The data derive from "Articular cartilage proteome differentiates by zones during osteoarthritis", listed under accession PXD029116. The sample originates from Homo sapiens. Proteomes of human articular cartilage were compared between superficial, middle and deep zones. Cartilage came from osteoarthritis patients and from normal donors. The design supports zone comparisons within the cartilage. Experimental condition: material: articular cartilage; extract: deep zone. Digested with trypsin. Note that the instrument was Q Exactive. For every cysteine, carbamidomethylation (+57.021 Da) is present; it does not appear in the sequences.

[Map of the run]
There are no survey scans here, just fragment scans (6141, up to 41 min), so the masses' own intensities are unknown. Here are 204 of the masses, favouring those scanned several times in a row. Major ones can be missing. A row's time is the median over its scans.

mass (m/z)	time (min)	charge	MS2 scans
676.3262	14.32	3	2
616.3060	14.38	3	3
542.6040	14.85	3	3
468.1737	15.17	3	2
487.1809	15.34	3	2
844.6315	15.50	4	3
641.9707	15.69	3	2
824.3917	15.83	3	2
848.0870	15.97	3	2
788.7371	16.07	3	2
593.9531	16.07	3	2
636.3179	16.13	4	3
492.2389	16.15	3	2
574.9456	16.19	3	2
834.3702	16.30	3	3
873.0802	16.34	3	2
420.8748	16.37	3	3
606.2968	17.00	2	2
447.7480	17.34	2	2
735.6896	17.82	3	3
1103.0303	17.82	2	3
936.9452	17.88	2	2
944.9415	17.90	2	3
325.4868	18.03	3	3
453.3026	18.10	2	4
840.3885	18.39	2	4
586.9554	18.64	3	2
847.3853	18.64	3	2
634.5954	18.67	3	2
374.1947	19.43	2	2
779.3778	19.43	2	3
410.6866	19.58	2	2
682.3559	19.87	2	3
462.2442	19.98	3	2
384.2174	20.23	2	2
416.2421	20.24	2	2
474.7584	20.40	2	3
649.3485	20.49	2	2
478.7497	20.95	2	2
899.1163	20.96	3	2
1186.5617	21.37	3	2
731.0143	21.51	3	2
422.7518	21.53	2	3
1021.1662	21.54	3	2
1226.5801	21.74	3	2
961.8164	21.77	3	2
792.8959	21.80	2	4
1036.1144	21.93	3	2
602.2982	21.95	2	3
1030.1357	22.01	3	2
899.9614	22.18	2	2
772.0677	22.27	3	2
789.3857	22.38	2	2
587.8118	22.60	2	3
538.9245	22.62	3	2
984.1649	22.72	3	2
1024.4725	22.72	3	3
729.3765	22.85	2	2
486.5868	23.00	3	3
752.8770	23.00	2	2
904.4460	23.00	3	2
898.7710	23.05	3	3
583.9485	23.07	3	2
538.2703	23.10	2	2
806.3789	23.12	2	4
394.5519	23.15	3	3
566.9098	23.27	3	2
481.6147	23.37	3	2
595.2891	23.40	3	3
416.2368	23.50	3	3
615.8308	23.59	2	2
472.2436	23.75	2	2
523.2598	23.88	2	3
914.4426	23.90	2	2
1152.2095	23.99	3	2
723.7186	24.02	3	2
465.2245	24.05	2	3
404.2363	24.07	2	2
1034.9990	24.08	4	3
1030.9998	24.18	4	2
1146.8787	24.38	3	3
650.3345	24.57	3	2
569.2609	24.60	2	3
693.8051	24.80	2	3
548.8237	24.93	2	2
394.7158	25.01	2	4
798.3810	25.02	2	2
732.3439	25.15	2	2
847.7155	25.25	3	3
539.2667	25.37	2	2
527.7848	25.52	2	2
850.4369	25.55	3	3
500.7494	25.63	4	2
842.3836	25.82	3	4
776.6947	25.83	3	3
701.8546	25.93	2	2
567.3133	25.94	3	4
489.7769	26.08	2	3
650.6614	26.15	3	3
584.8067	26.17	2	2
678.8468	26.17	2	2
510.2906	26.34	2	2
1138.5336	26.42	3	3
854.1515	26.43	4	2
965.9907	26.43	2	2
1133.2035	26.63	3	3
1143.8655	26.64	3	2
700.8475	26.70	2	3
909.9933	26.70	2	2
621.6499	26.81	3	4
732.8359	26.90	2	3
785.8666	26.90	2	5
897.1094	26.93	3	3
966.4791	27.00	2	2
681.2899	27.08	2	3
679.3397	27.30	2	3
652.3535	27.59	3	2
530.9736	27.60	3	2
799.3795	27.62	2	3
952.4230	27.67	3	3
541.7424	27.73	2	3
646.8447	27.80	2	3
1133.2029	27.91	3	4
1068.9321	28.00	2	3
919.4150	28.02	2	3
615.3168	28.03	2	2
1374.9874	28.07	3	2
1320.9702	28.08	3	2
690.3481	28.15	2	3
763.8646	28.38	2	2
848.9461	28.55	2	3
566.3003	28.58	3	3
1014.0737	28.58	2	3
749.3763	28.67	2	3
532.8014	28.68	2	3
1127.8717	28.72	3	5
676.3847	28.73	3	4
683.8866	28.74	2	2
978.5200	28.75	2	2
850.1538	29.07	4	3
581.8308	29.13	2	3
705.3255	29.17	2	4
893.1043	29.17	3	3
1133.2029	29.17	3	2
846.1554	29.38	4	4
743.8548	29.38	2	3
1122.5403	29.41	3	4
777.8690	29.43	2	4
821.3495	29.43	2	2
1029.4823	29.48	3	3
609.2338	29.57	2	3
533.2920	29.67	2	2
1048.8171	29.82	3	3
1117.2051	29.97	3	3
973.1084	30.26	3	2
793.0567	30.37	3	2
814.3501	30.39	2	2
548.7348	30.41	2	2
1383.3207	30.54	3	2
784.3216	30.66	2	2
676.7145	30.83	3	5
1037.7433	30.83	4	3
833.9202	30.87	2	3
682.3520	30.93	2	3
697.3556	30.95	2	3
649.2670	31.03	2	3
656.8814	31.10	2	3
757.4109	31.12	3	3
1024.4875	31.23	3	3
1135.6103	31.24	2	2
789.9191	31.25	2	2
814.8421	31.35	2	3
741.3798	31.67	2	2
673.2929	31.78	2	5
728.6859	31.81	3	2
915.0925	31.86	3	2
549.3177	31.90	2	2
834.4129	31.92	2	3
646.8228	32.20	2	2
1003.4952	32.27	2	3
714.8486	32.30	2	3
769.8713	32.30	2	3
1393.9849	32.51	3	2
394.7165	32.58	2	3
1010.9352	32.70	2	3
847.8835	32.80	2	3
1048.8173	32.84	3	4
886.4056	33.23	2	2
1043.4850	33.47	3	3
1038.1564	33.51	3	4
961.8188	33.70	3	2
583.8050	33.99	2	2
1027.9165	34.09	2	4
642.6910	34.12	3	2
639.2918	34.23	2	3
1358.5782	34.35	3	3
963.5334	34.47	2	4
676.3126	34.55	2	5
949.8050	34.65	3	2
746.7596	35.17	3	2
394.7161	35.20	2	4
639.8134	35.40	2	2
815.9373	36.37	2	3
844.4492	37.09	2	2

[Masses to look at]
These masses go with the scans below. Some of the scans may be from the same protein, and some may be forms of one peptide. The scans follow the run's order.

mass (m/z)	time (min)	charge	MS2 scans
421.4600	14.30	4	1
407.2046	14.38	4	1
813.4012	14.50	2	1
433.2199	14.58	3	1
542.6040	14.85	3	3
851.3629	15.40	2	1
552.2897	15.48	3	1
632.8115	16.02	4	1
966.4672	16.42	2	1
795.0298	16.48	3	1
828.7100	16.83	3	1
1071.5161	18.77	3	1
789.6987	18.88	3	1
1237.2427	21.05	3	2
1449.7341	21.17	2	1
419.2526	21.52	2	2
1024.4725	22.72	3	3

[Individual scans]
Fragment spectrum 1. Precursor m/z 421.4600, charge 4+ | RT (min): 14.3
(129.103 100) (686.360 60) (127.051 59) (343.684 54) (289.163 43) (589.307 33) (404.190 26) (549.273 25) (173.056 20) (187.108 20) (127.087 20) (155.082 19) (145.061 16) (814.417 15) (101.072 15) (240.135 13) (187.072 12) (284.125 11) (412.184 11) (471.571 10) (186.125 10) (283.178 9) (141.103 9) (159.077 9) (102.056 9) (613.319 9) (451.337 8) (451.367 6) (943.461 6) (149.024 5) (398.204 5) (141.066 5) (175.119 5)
Assigned peaks: 175.12 (y1), 289.16 (y3), 404.19 (y4), 589.31 (y6), 686.36 (y7), 343.68 (y7^2), 814.42 (y9), 943.46 (y10), 549.27 (y12^2), 613.32 (y13^2), 173.06 (b2), 145.06 (a2), 127.09 (int. GP-CO), 155.08 (int. GP), 159.08 (int. GE-CO), 186.13 (int. KG), 187.07 (int. GE), 283.18 (int. KGP), 284.13 (int. GPE), 398.20 (int. PGKD), 102.06 (immonium E)
Candidate peptides:
1. GDVGEKGPEGAPGKDGGR (confidence 99%)

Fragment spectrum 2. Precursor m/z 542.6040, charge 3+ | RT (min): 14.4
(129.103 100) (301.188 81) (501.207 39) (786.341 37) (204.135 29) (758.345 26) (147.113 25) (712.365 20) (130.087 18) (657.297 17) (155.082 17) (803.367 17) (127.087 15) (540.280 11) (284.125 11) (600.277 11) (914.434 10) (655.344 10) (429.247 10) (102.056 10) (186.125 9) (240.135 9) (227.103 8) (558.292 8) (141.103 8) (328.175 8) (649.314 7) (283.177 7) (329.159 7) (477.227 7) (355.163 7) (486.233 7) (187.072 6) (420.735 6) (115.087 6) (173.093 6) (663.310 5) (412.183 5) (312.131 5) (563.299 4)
Assigned peaks: 147.11 (y1), 204.14 (y2), 301.19 (y3), 429.25 (y5), 558.29 (y6), 655.34 (y7), 328.18 (y7^2), 712.37 (y8), 420.74 (y9^2), 563.30 (y12^2), 329.16 (b3), 501.21 (b5), 600.28 (b6), 657.30 (b7), 786.34 (b8), 914.43 (b9), 486.23 (b10^2), 663.31 (b14^2), 129.10 (y1-H2O), 130.09 (y1-NH3), 186.13 (y2-H2O), 283.18 (y3-H2O), 540.28 (y6-H2O), 312.13 (b3-NH3), 477.23 (b10-H2O^2), 758.35 (a8), 127.09 (int. GP-CO), 155.08 (int. GP), 187.07 (int. GE), 227.10 (int. PE), 284.13 (int. GPE), 355.16 (int. PEGA), 102.06 (immonium E)
Candidate peptides:
1. GDRGDVGEKGPEGAPGK (confidence 99%)

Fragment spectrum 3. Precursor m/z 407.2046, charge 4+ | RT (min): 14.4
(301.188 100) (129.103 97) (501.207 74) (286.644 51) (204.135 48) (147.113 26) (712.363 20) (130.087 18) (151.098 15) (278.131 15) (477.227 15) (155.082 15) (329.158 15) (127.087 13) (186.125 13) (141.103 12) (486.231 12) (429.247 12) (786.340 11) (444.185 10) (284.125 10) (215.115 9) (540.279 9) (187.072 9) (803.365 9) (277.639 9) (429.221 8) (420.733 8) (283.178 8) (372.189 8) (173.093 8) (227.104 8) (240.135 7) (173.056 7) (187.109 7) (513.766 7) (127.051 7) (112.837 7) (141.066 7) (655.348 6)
The same neutral mass as scan 2, at another charge and at about the same time. Shared peaks include scan 2's b10^2, y1, y2, y3, y5, y7, y8 and y9^2.
Assigned peaks: 147.11 (y1), 204.14 (y2), 301.19 (y3), 151.10 (y3^2), 429.25 (y5), 655.35 (y7), 712.36 (y8), 420.73 (y9^2), 513.77 (y11^2), 173.06 (b2), 329.16 (b3), 501.21 (b5), 786.34 (b8), 486.23 (b10^2), 129.10 (y1-H2O), 130.09 (y1-NH3), 186.13 (y2-H2O), 187.11 (y2-NH3), 283.18 (y3-H2O), 540.28 (y6-H2O), 477.23 (b10-H2O^2), 127.09 (int. GP-CO), 155.08 (int. GP), 187.07 (int. GE), 227.10 (int. PE), 284.13 (int. GPE), 372.19 (int. GEKG), 444.19 (int. DRGD)
Candidate peptides:
1. GDRGDVGEKGPEGAPGK (confidence 99%)

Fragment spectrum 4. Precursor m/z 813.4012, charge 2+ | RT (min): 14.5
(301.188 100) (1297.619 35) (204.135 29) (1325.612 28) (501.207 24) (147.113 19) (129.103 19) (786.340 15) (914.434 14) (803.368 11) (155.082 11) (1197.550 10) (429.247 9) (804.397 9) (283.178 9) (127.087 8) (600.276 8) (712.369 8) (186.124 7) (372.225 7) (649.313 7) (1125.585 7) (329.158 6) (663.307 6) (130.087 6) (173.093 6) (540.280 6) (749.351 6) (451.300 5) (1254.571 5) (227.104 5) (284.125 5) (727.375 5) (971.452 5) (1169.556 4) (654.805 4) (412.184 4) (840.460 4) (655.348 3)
Same neutral mass as scan 3, in a different charge state and at about the same time. Recurring here: that scan's b5, b8, y1, y2, y3, y5, y7 and y8.
Assigned peaks: 147.11 (y1), 204.14 (y2), 301.19 (y3), 372.23 (y4), 429.25 (y5), 655.35 (y7), 712.37 (y8), 840.46 (y9), 1125.59 (y12), 727.38 (y15^2), 329.16 (b3), 501.21 (b5), 600.28 (b6), 786.34 (b8), 914.43 (b9), 971.45 (b10), 1197.55 (b12), 1254.57 (b13), 1325.61 (b14), 663.31 (b14^2), 129.10 (y1-H2O), 130.09 (y1-NH3), 186.12 (y2-H2O), 283.18 (y3-H2O), 540.28 (y6-H2O), 1169.56 (a12), 1297.62 (a14), 804.40 (precursor-H2O^2), 127.09 (int. GP-CO), 155.08 (int. GP), 227.10 (int. PE), 284.13 (int. GPE)
Candidate peptides:
1. GDRGDVGEKGPEGAPGK (confidence 99%)

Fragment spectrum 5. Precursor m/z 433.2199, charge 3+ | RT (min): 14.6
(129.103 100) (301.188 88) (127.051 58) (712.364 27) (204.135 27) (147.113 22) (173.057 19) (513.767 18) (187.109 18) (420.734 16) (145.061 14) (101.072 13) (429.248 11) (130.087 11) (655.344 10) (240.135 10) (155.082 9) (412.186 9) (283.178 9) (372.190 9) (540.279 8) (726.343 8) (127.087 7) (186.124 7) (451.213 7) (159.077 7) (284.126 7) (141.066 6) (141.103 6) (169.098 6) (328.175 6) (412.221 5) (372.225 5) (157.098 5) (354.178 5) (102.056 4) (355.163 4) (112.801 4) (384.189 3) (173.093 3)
Compared with scan 4, the neutral mass is about 328.15 Da lighter. Recurring here: that scan's y1, y2, y3, y4, y5, y7 and y8. Shifted by that mass: that scan's b5 to 173.06 (b2 here).
Assigned peaks: 147.11 (y1), 204.14 (y2), 301.19 (y3), 372.23 (y4), 429.25 (y5), 655.34 (y7), 328.18 (y7^2), 712.36 (y8), 420.73 (y9^2), 513.77 (y11^2), 173.06 (b2), 129.10 (y1-H2O), 130.09 (y1-NH3), 186.12 (y2-H2O), 187.11 (y2-NH3), 283.18 (y3-H2O), 412.22 (y5-NH3), 540.28 (y6-H2O), 145.06 (a2), 127.09 (int. GP-CO), 141.10 (int. AP-CO), 155.08 (int. GP), 157.10 (int. VG), 169.10 (int. AP), 284.13 (int. GPE), 355.16 (int. PEGA), 372.19 (int. GEKG), 102.06 (immonium E)
Candidate peptides:
1. GDVGEKGPEGAPGK (confidence 99%)

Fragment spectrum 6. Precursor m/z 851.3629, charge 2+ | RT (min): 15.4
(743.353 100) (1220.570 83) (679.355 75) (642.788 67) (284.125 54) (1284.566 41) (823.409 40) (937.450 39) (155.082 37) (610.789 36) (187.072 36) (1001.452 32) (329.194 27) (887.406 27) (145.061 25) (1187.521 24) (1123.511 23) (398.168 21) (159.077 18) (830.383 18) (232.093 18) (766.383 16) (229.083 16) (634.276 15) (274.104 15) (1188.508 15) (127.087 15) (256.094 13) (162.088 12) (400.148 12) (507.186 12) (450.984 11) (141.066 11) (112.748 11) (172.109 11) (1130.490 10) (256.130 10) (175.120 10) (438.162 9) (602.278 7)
Assigned peaks: 175.12 (y1), 329.19 (y3), 743.35 (y7), 830.38 (y8), 887.41 (y9), 1001.45 (y10), 1130.49 (y11), 1187.52 (y12), 1284.57 (y13), 642.79 (y13^2), 187.07 (b2), 274.10 (b3), 679.36 (y7-CH4SO), 766.38 (y8-CH4SO), 823.41 (y9-CH4SO), 937.45 (y10-CH4SO), 1123.51 (y12-CH4SO), 1220.57 (y13-CH4SO), 610.79 (y13-CH4SO^2), 634.28 (y13-NH3^2), 256.09 (b3-H2O), 400.15 (b5-H2O), 159.08 (a2), 127.09 (int. PG-CO), 145.06 (int. SG), 155.08 (int. PG), 232.09 (int. SGS), 284.13 (int. PGE), 398.17 (int. PGEN)
Candidate peptides:
1. GESGSPGENGSP(+15.99)GPM(+15.99)GPR (confidence 35%)
2. GESGSPGENGSP(+15.99)GP(+15.99)MGPR (confidence 35%)
3. none of these (confidence 30%)

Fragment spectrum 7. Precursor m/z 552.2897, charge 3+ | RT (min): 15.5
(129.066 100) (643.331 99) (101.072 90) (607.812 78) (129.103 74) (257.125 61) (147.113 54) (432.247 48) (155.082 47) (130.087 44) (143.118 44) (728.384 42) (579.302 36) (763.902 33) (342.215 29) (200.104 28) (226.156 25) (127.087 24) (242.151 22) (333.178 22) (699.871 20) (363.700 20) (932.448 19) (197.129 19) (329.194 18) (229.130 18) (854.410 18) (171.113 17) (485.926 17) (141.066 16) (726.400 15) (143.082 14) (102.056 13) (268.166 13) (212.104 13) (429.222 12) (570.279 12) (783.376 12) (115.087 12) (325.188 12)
Assigned peaks: 147.11 (y1), 333.18 (y3), 432.25 (y4), 932.45 (y9), 579.30 (y11^2), 607.81 (y12^2), 643.33 (y13^2), 699.87 (y14^2), 728.38 (y15^2), 485.93 (y15^3), 763.90 (y16^2), 129.07 (b2), 200.10 (b3), 257.13 (b4), 129.10 (y1-H2O), 130.09 (y1-NH3), 101.07 (a2), 229.13 (a4), 115.09 (int. AA-CO), 127.09 (int. GP-CO), 143.08 (int. AA), 143.12 (int. GI-CO), 155.08 (int. GP), 171.11 (int. GI), 226.16 (int. PK), 242.15 (int. AGI), 102.06 (immonium E)
Candidate peptides:
1. GAAGIAGPKGDRGDVGEK (confidence 99%)

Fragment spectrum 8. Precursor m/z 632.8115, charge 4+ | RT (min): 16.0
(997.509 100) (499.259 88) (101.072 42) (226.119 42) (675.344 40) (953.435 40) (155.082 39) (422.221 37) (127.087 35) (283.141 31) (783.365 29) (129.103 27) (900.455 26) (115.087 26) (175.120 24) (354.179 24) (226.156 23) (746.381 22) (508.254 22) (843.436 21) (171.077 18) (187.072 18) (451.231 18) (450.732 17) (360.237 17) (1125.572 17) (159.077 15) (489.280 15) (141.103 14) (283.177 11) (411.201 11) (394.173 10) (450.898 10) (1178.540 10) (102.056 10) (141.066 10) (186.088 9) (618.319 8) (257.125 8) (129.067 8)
Assigned peaks: 175.12 (y1), 360.24 (y3), 489.28 (y4), 618.32 (y5), 675.34 (y6), 746.38 (y7), 843.44 (y8), 422.22 (y8^2), 900.46 (y9), 450.73 (y9^2), 997.51 (y10), 499.26 (y10^2), 1125.57 (y12), 450.90 (y14^3), 187.07 (b2), 783.37 (b8), 953.44 (b10), 1178.54 (b13), 159.08 (a2), 127.09 (int. GP-CO), 129.07 (int. AG), 155.08 (int. GP), 171.08 (int. P(+15.99)G), 186.09 (int. QG), 226.12 (int. PQ), 226.16 (int. PK), 257.13 (int. QGA), 283.14 (int. QGP), 283.18 (int. GPK), 354.18 (int. AGPQ), 451.23 (int. PAGPQ), 508.25 (int. PAGPQG), 101.07 (immonium Q), 102.06 (immonium E)
Candidate peptides:
1. GEQGPKGEP(+15.99)GPAGPQGAPGPAGEEGKR (confidence 70%)
2. none of these (confidence 30%)

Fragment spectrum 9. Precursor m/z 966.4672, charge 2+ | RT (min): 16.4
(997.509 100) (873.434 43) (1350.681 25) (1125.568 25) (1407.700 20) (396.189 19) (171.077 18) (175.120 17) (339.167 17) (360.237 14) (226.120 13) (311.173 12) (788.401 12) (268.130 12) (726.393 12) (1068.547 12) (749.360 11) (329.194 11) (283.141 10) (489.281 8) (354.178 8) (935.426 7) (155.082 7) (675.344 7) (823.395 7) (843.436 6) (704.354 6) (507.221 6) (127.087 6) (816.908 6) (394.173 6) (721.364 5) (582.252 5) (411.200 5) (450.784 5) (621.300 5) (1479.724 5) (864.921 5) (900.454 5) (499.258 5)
Assigned peaks: 175.12 (y1), 360.24 (y3), 489.28 (y4), 675.34 (y6), 843.44 (y8), 900.45 (y9), 997.51 (y10), 499.26 (y10^2), 1068.55 (y11), 1125.57 (y12), 1350.68 (y14), 1407.70 (y15), 704.35 (y15^2), 788.40 (y17^2), 816.91 (y18^2), 873.43 (y19^2), 582.25 (b7), 935.43 (b11), 864.92 (y19-NH3^2), 507.22 (b6-H2O), 127.09 (int. GP-CO), 155.08 (int. GP), 171.08 (int. P(+15.99)G), 226.12 (int. PQ), 268.13 (int. P(+15.99)GP), 283.14 (int. GPQ), 339.17 (int. P(+15.99)GPA), 354.18 (int. AGPQ), 396.19 (int. P(+15.99)GPAG)
Candidate peptides:
1. GEP(+15.99)GPAGPQGAPGPAGEEGKR (confidence 90%)

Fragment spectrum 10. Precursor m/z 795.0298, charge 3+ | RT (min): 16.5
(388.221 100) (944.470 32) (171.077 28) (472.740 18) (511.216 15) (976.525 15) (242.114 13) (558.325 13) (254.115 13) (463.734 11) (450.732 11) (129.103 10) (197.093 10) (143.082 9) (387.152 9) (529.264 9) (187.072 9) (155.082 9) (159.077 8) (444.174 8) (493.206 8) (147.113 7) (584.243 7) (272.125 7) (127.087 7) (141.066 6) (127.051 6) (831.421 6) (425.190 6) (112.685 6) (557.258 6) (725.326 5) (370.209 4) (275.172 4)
Assigned peaks: 147.11 (y1), 275.17 (y3), 388.22 (y4), 558.33 (y6), 831.42 (y9), 944.47 (y10), 472.74 (y10^2), 187.07 (b2), 129.10 (y1-H2O), 370.21 (y4-H2O), 463.73 (y10-H2O^2), 159.08 (a2), 272.13 (a3), 127.09 (int. GP-CO), 143.08 (int. P(+15.99)G-CO), 155.08 (int. GP), 171.08 (int. P(+15.99)G), 242.11 (int. P(+15.99)GA), 387.15 (int. P(+15.99)GTD), 444.17 (int. P(+15.99)GTDG), 557.26 (int. P(+15.99)GTDGI)
Candidate peptides:
1. GEP(+15.99)GTP(+15.99)GSP(+15.99)GPAGASGNP(+15.99)GTDGIP(+15.99)GAK (confidence 30%)
2. none of these (confidence 70%)

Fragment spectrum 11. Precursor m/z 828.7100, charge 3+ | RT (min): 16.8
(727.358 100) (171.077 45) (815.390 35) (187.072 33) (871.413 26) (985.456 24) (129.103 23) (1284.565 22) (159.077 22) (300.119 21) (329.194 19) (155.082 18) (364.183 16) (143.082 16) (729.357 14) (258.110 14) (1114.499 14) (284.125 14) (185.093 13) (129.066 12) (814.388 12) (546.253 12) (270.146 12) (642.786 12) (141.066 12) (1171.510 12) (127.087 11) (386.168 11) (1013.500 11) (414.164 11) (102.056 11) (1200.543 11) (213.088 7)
Assigned peaks: 329.19 (y3), 727.36 (y7), 364.18 (y7^2), 814.39 (y8), 871.41 (y9), 985.46 (y10), 1114.50 (y11), 1171.51 (y12), 1284.57 (y13), 642.79 (y13^2), 187.07 (b2), 258.11 (b3), 386.17 (b5), 1200.54 (b14), 159.08 (a2), 127.09 (int. GP-CO), 129.07 (int. AG), 143.08 (int. P(+15.99)G-CO), 155.08 (int. GP), 171.08 (int. P(+15.99)G), 185.09 (int. AP(+15.99)), 270.15 (int. P(+15.99)GV), 300.12 (int. P(+15.99)GE), 414.16 (int. P(+15.99)GEN), 102.06 (immonium E)
Candidate peptides:
1. GEAGAP(+15.99)GVKGESGSP(+15.99)GENGSP(+15.99)GPMGPR (confidence 35%)
2. none of these (confidence 65%)

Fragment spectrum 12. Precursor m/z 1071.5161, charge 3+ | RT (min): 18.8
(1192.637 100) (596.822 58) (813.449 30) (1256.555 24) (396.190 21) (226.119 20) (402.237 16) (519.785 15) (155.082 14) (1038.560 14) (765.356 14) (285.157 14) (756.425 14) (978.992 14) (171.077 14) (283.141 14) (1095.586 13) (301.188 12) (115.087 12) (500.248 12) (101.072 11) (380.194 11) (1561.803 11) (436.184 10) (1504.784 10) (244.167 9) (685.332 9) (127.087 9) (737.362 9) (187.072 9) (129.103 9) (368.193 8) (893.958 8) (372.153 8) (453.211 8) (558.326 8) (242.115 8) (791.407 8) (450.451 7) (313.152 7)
Assigned peaks: 244.17 (y2), 301.19 (y3), 402.24 (y4), 558.33 (y6), 756.43 (y8), 813.45 (y9), 1038.56 (y11), 519.79 (y11^2), 1095.59 (y12), 1192.64 (y13), 596.82 (y13^2), 1504.78 (y17), 1561.80 (y18), 893.96 (y20^2), 978.99 (y22^2), 187.07 (b2), 372.15 (b4), 1256.56 (b14), 129.10 (y1-H2O), 127.09 (int. GP-CO), 155.08 (int. GP), 171.08 (int. P(+15.99)G), 226.12 (int. PQ), 242.12 (int. GAP(+15.99)), 283.14 (int. GPQ), 313.15 (int. AGAP(+15.99)), 380.19 (int. PQGP), 396.19 (int. P(+15.99)GPQ), 453.21 (int. P(+15.99)GPQG), 101.07 (immonium Q)
Candidate peptides:
1. GEQGEAGQKGDAGAP(+15.99)GPQGPSGAPGPQGPTGVTGPK (confidence 40%)
2. none of these (confidence 60%)

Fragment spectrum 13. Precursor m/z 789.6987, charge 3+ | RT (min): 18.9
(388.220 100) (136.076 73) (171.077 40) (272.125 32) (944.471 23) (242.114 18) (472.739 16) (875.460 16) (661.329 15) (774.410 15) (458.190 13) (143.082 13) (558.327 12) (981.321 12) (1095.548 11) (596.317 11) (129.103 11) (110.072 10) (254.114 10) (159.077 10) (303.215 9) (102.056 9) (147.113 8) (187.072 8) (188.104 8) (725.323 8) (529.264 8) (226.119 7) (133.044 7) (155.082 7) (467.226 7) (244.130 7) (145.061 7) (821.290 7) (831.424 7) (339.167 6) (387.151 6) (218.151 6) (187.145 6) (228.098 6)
Assigned peaks: 147.11 (y1), 218.15 (y2), 388.22 (y4), 558.33 (y6), 774.41 (y8), 831.42 (y9), 944.47 (y10), 472.74 (y10^2), 187.07 (b2), 458.19 (b5), 129.10 (y1-H2O), 159.08 (a2), 272.13 (a3), 143.08 (int. P(+15.99)G-CO), 145.06 (int. GS), 155.08 (int. PG), 171.08 (int. P(+15.99)G), 226.12 (int. GPA), 228.10 (int. NP(+15.99)), 242.11 (int. PGS), 339.17 (int. P(+15.99)GPA), 387.15 (int. P(+15.99)GTD), 467.23 (int. P(+15.99)GPAGA), 102.06 (immonium E)
Candidate peptides:
1. GEP(+15.99)GTPGSP(+15.99)GPAGASGNP(+15.99)GTDGIP(+15.99)GAK (confidence 20%)
2. GEP(+15.99)GTP(+15.99)GSPGPAGASGNP(+15.99)GTDGIP(+15.99)GAK (confidence 20%)
3. none of these (confidence 60%)

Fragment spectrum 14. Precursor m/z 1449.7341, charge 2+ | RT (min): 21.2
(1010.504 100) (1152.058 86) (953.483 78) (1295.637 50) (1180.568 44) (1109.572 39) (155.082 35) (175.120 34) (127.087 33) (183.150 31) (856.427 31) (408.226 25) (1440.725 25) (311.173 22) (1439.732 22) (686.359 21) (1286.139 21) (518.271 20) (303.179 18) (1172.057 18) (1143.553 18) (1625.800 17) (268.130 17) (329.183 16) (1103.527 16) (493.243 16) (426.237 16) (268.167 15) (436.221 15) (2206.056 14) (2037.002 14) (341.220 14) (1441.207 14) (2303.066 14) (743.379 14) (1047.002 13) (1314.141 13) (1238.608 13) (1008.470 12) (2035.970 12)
Assigned peaks: nothing assigned
Candidate peptides: unidentified

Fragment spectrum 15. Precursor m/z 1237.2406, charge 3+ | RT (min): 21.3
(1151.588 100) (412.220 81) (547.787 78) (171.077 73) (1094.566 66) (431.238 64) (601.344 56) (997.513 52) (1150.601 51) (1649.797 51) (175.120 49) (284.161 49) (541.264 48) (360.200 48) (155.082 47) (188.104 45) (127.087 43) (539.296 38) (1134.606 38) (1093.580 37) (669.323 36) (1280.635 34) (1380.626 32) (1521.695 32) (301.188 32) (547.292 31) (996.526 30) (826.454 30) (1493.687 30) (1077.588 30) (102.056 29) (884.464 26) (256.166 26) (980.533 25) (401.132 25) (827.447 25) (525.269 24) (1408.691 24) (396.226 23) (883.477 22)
Assigned peaks: 175.12 (y1), 360.20 (y3), 431.24 (y4), 601.34 (y6), 826.45 (y8), 883.48 (y9), 996.53 (y10), 1093.58 (y11), 547.29 (y11^2), 1150.60 (y12), 541.26 (b6), 669.32 (b7), 284.16 (int. P(+15.99)GL), 396.23 (int. LQGP), 401.13 (int. P(+15.99)GDD), 412.22 (int. P(+15.99)GLQ), 525.27 (int. PP(+15.99)GEK), 102.06 (immonium E)
Candidate peptides:
1. AGEP(+15.99)GLQGPAGPP(+15.99)GEKGEP(+15.99)GDDGPSGAEGPP(+15.99)GPQGLAGQR (confidence 25%)
2. none of these (confidence 75%)

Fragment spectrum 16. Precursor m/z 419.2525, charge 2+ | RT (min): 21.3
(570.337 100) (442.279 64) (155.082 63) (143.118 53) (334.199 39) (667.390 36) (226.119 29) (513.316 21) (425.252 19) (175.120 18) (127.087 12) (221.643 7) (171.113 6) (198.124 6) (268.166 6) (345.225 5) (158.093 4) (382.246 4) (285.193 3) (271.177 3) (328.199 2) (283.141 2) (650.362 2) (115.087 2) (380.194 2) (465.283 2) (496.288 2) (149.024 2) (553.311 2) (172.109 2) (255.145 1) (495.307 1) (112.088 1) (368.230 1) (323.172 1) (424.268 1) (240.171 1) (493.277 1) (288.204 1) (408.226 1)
Assigned peaks: 175.12 (y1), 288.20 (y2), 345.23 (y3), 442.28 (y4), 221.64 (y4^2), 513.32 (y5), 570.34 (y6), 667.39 (y7), 334.20 (y7^2), 171.11 (b2), 268.17 (b3), 493.28 (b6), 158.09 (y1-NH3), 271.18 (y2-NH3), 328.20 (y3-NH3), 424.27 (y4-H2O), 425.25 (y4-NH3), 496.29 (y5-NH3), 553.31 (y6-NH3), 650.36 (y7-NH3), 143.12 (a2), 240.17 (a3), 465.28 (a6), 127.09 (int. PG-CO), 155.08 (int. PG), 226.12 (int. PGA), 283.14 (int. GAPG), 323.17 (int. PGAP), 380.19 (int. PGAPG), 112.09 (immonium R-NH3)
Candidate peptides:
1. GLPGAPGLR (confidence 99%)

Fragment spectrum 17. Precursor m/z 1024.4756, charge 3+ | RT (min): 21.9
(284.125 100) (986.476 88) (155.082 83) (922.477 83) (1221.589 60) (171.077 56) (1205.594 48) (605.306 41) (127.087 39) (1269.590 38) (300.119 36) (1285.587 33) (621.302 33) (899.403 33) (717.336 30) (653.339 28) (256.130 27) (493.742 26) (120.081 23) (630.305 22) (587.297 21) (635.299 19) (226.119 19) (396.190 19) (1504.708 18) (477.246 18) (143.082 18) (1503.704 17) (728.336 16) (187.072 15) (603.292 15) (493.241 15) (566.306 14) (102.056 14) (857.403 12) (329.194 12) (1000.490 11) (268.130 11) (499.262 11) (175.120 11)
Assigned peaks: 175.12 (y1), 329.19 (y3), 630.31 (y6), 717.34 (y7), 986.48 (y10), 493.74 (y10^2), 1269.59 (y13), 635.30 (y13^2), 728.34 (y15^2), 155.08 (b2), 268.13 (b3), 493.24 (b6), 621.30 (b8), 1000.49 (b12), 1503.70 (b17), 566.31 (y6-CH4SO), 653.34 (y7-CH4SO), 922.48 (y10-CH4SO), 1205.59 (y13-CH4SO), 1504.71 (y16-CH4SO), 603.29 (b8-H2O), 127.09 (a2), 143.08 (int. P(+15.99)G-CO), 171.08 (int. P(+15.99)G), 187.07 (int. GE), 226.12 (int. PQ), 284.13 (int. GEP), 300.12 (int. P(+15.99)GE), 396.19 (int. P(+15.99)GPAG), 102.06 (immonium E), 120.08 (immonium F)
Candidate peptides:
1. GPP(+15.99)GPAGAPGPQGFQGNP(+15.99)GEPGEP(+15.99)GVSGPM(+15.99)GPR (confidence 25%)
2. GPPGPAGAP(+15.99)GPQGFQGNP(+15.99)GEPGEP(+15.99)GVSGPM(+15.99)GPR (confidence 10%)
3. none of these (confidence 65%)

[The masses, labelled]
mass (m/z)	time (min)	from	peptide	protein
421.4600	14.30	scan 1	GDVGEKGPEGAPGKDGGR	COL2A1
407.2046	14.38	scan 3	GDRGDVGEKGPEGAPGK	COL2A1
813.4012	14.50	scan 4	GDRGDVGEKGPEGAPGK	COL2A1
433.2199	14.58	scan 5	GDVGEKGPEGAPGK	COL2A1
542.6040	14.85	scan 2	GDRGDVGEKGPEGAPGK	COL2A1
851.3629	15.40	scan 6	GESGSPGENGSP(+15.99)GPM(+15.99)GPR (only a guess)	COL2A1, if the peptide is right
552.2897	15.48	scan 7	GAAGIAGPKGDRGDVGEK	COL2A1
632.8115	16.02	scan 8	GEQGPKGEP(+15.99)GPAGPQGAPGPAGEEGKR (uncertain)	COL2A1, if the peptide is right
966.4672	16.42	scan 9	GEP(+15.99)GPAGPQGAPGPAGEEGKR	COL2A1
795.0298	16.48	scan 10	GEP(+15.99)GTP(+15.99)GSP(+15.99)GPAGASGNP(+15.99)GTDGIP(+15.99)GAK (only a guess)	COL2A1, if the peptide is right
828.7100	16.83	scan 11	GEAGAP(+15.99)GVKGESGSP(+15.99)GENGSP(+15.99)GPMGPR (only a guess)	COL2A1, if the peptide is right
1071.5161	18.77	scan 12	GEQGEAGQKGDAGAP(+15.99)GPQGPSGAPGPQGPTGVTGPK (only a guess)	COL2A1, if the peptide is right
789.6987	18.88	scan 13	GEP(+15.99)GTPGSP(+15.99)GPAGASGNP(+15.99)GTDGIP(+15.99)GAK (only a guess)	COL2A1, if the peptide is right
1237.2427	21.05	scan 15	AGEP(+15.99)GLQGPAGPP(+15.99)GEKGEP(+15.99)GDDGPSGAEGPP(+15.99)GPQGLAGQR (only a guess)	COL2A1, if the peptide is right
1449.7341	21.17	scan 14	not assigned	-
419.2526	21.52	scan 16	GLPGAPGLR	COL2A1
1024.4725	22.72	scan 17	GPP(+15.99)GPAGAPGPQGFQGNP(+15.99)GEPGEP(+15.99)GVSGPM(+15.99)GPR (only a guess)	COL2A1, if the peptide is right

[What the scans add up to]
- Scans 1, 2, 3, 4, 5, 7, 9 and 16: 6 peptides of Collagen alpha-1(II) chain (COL2A1, P02458). These scans cover residues 471-491, 621-629 and 756-785 of its 1487 residues. Scans 6, 8, 10, 11, 12, 13, 15 and 17 may belong here too.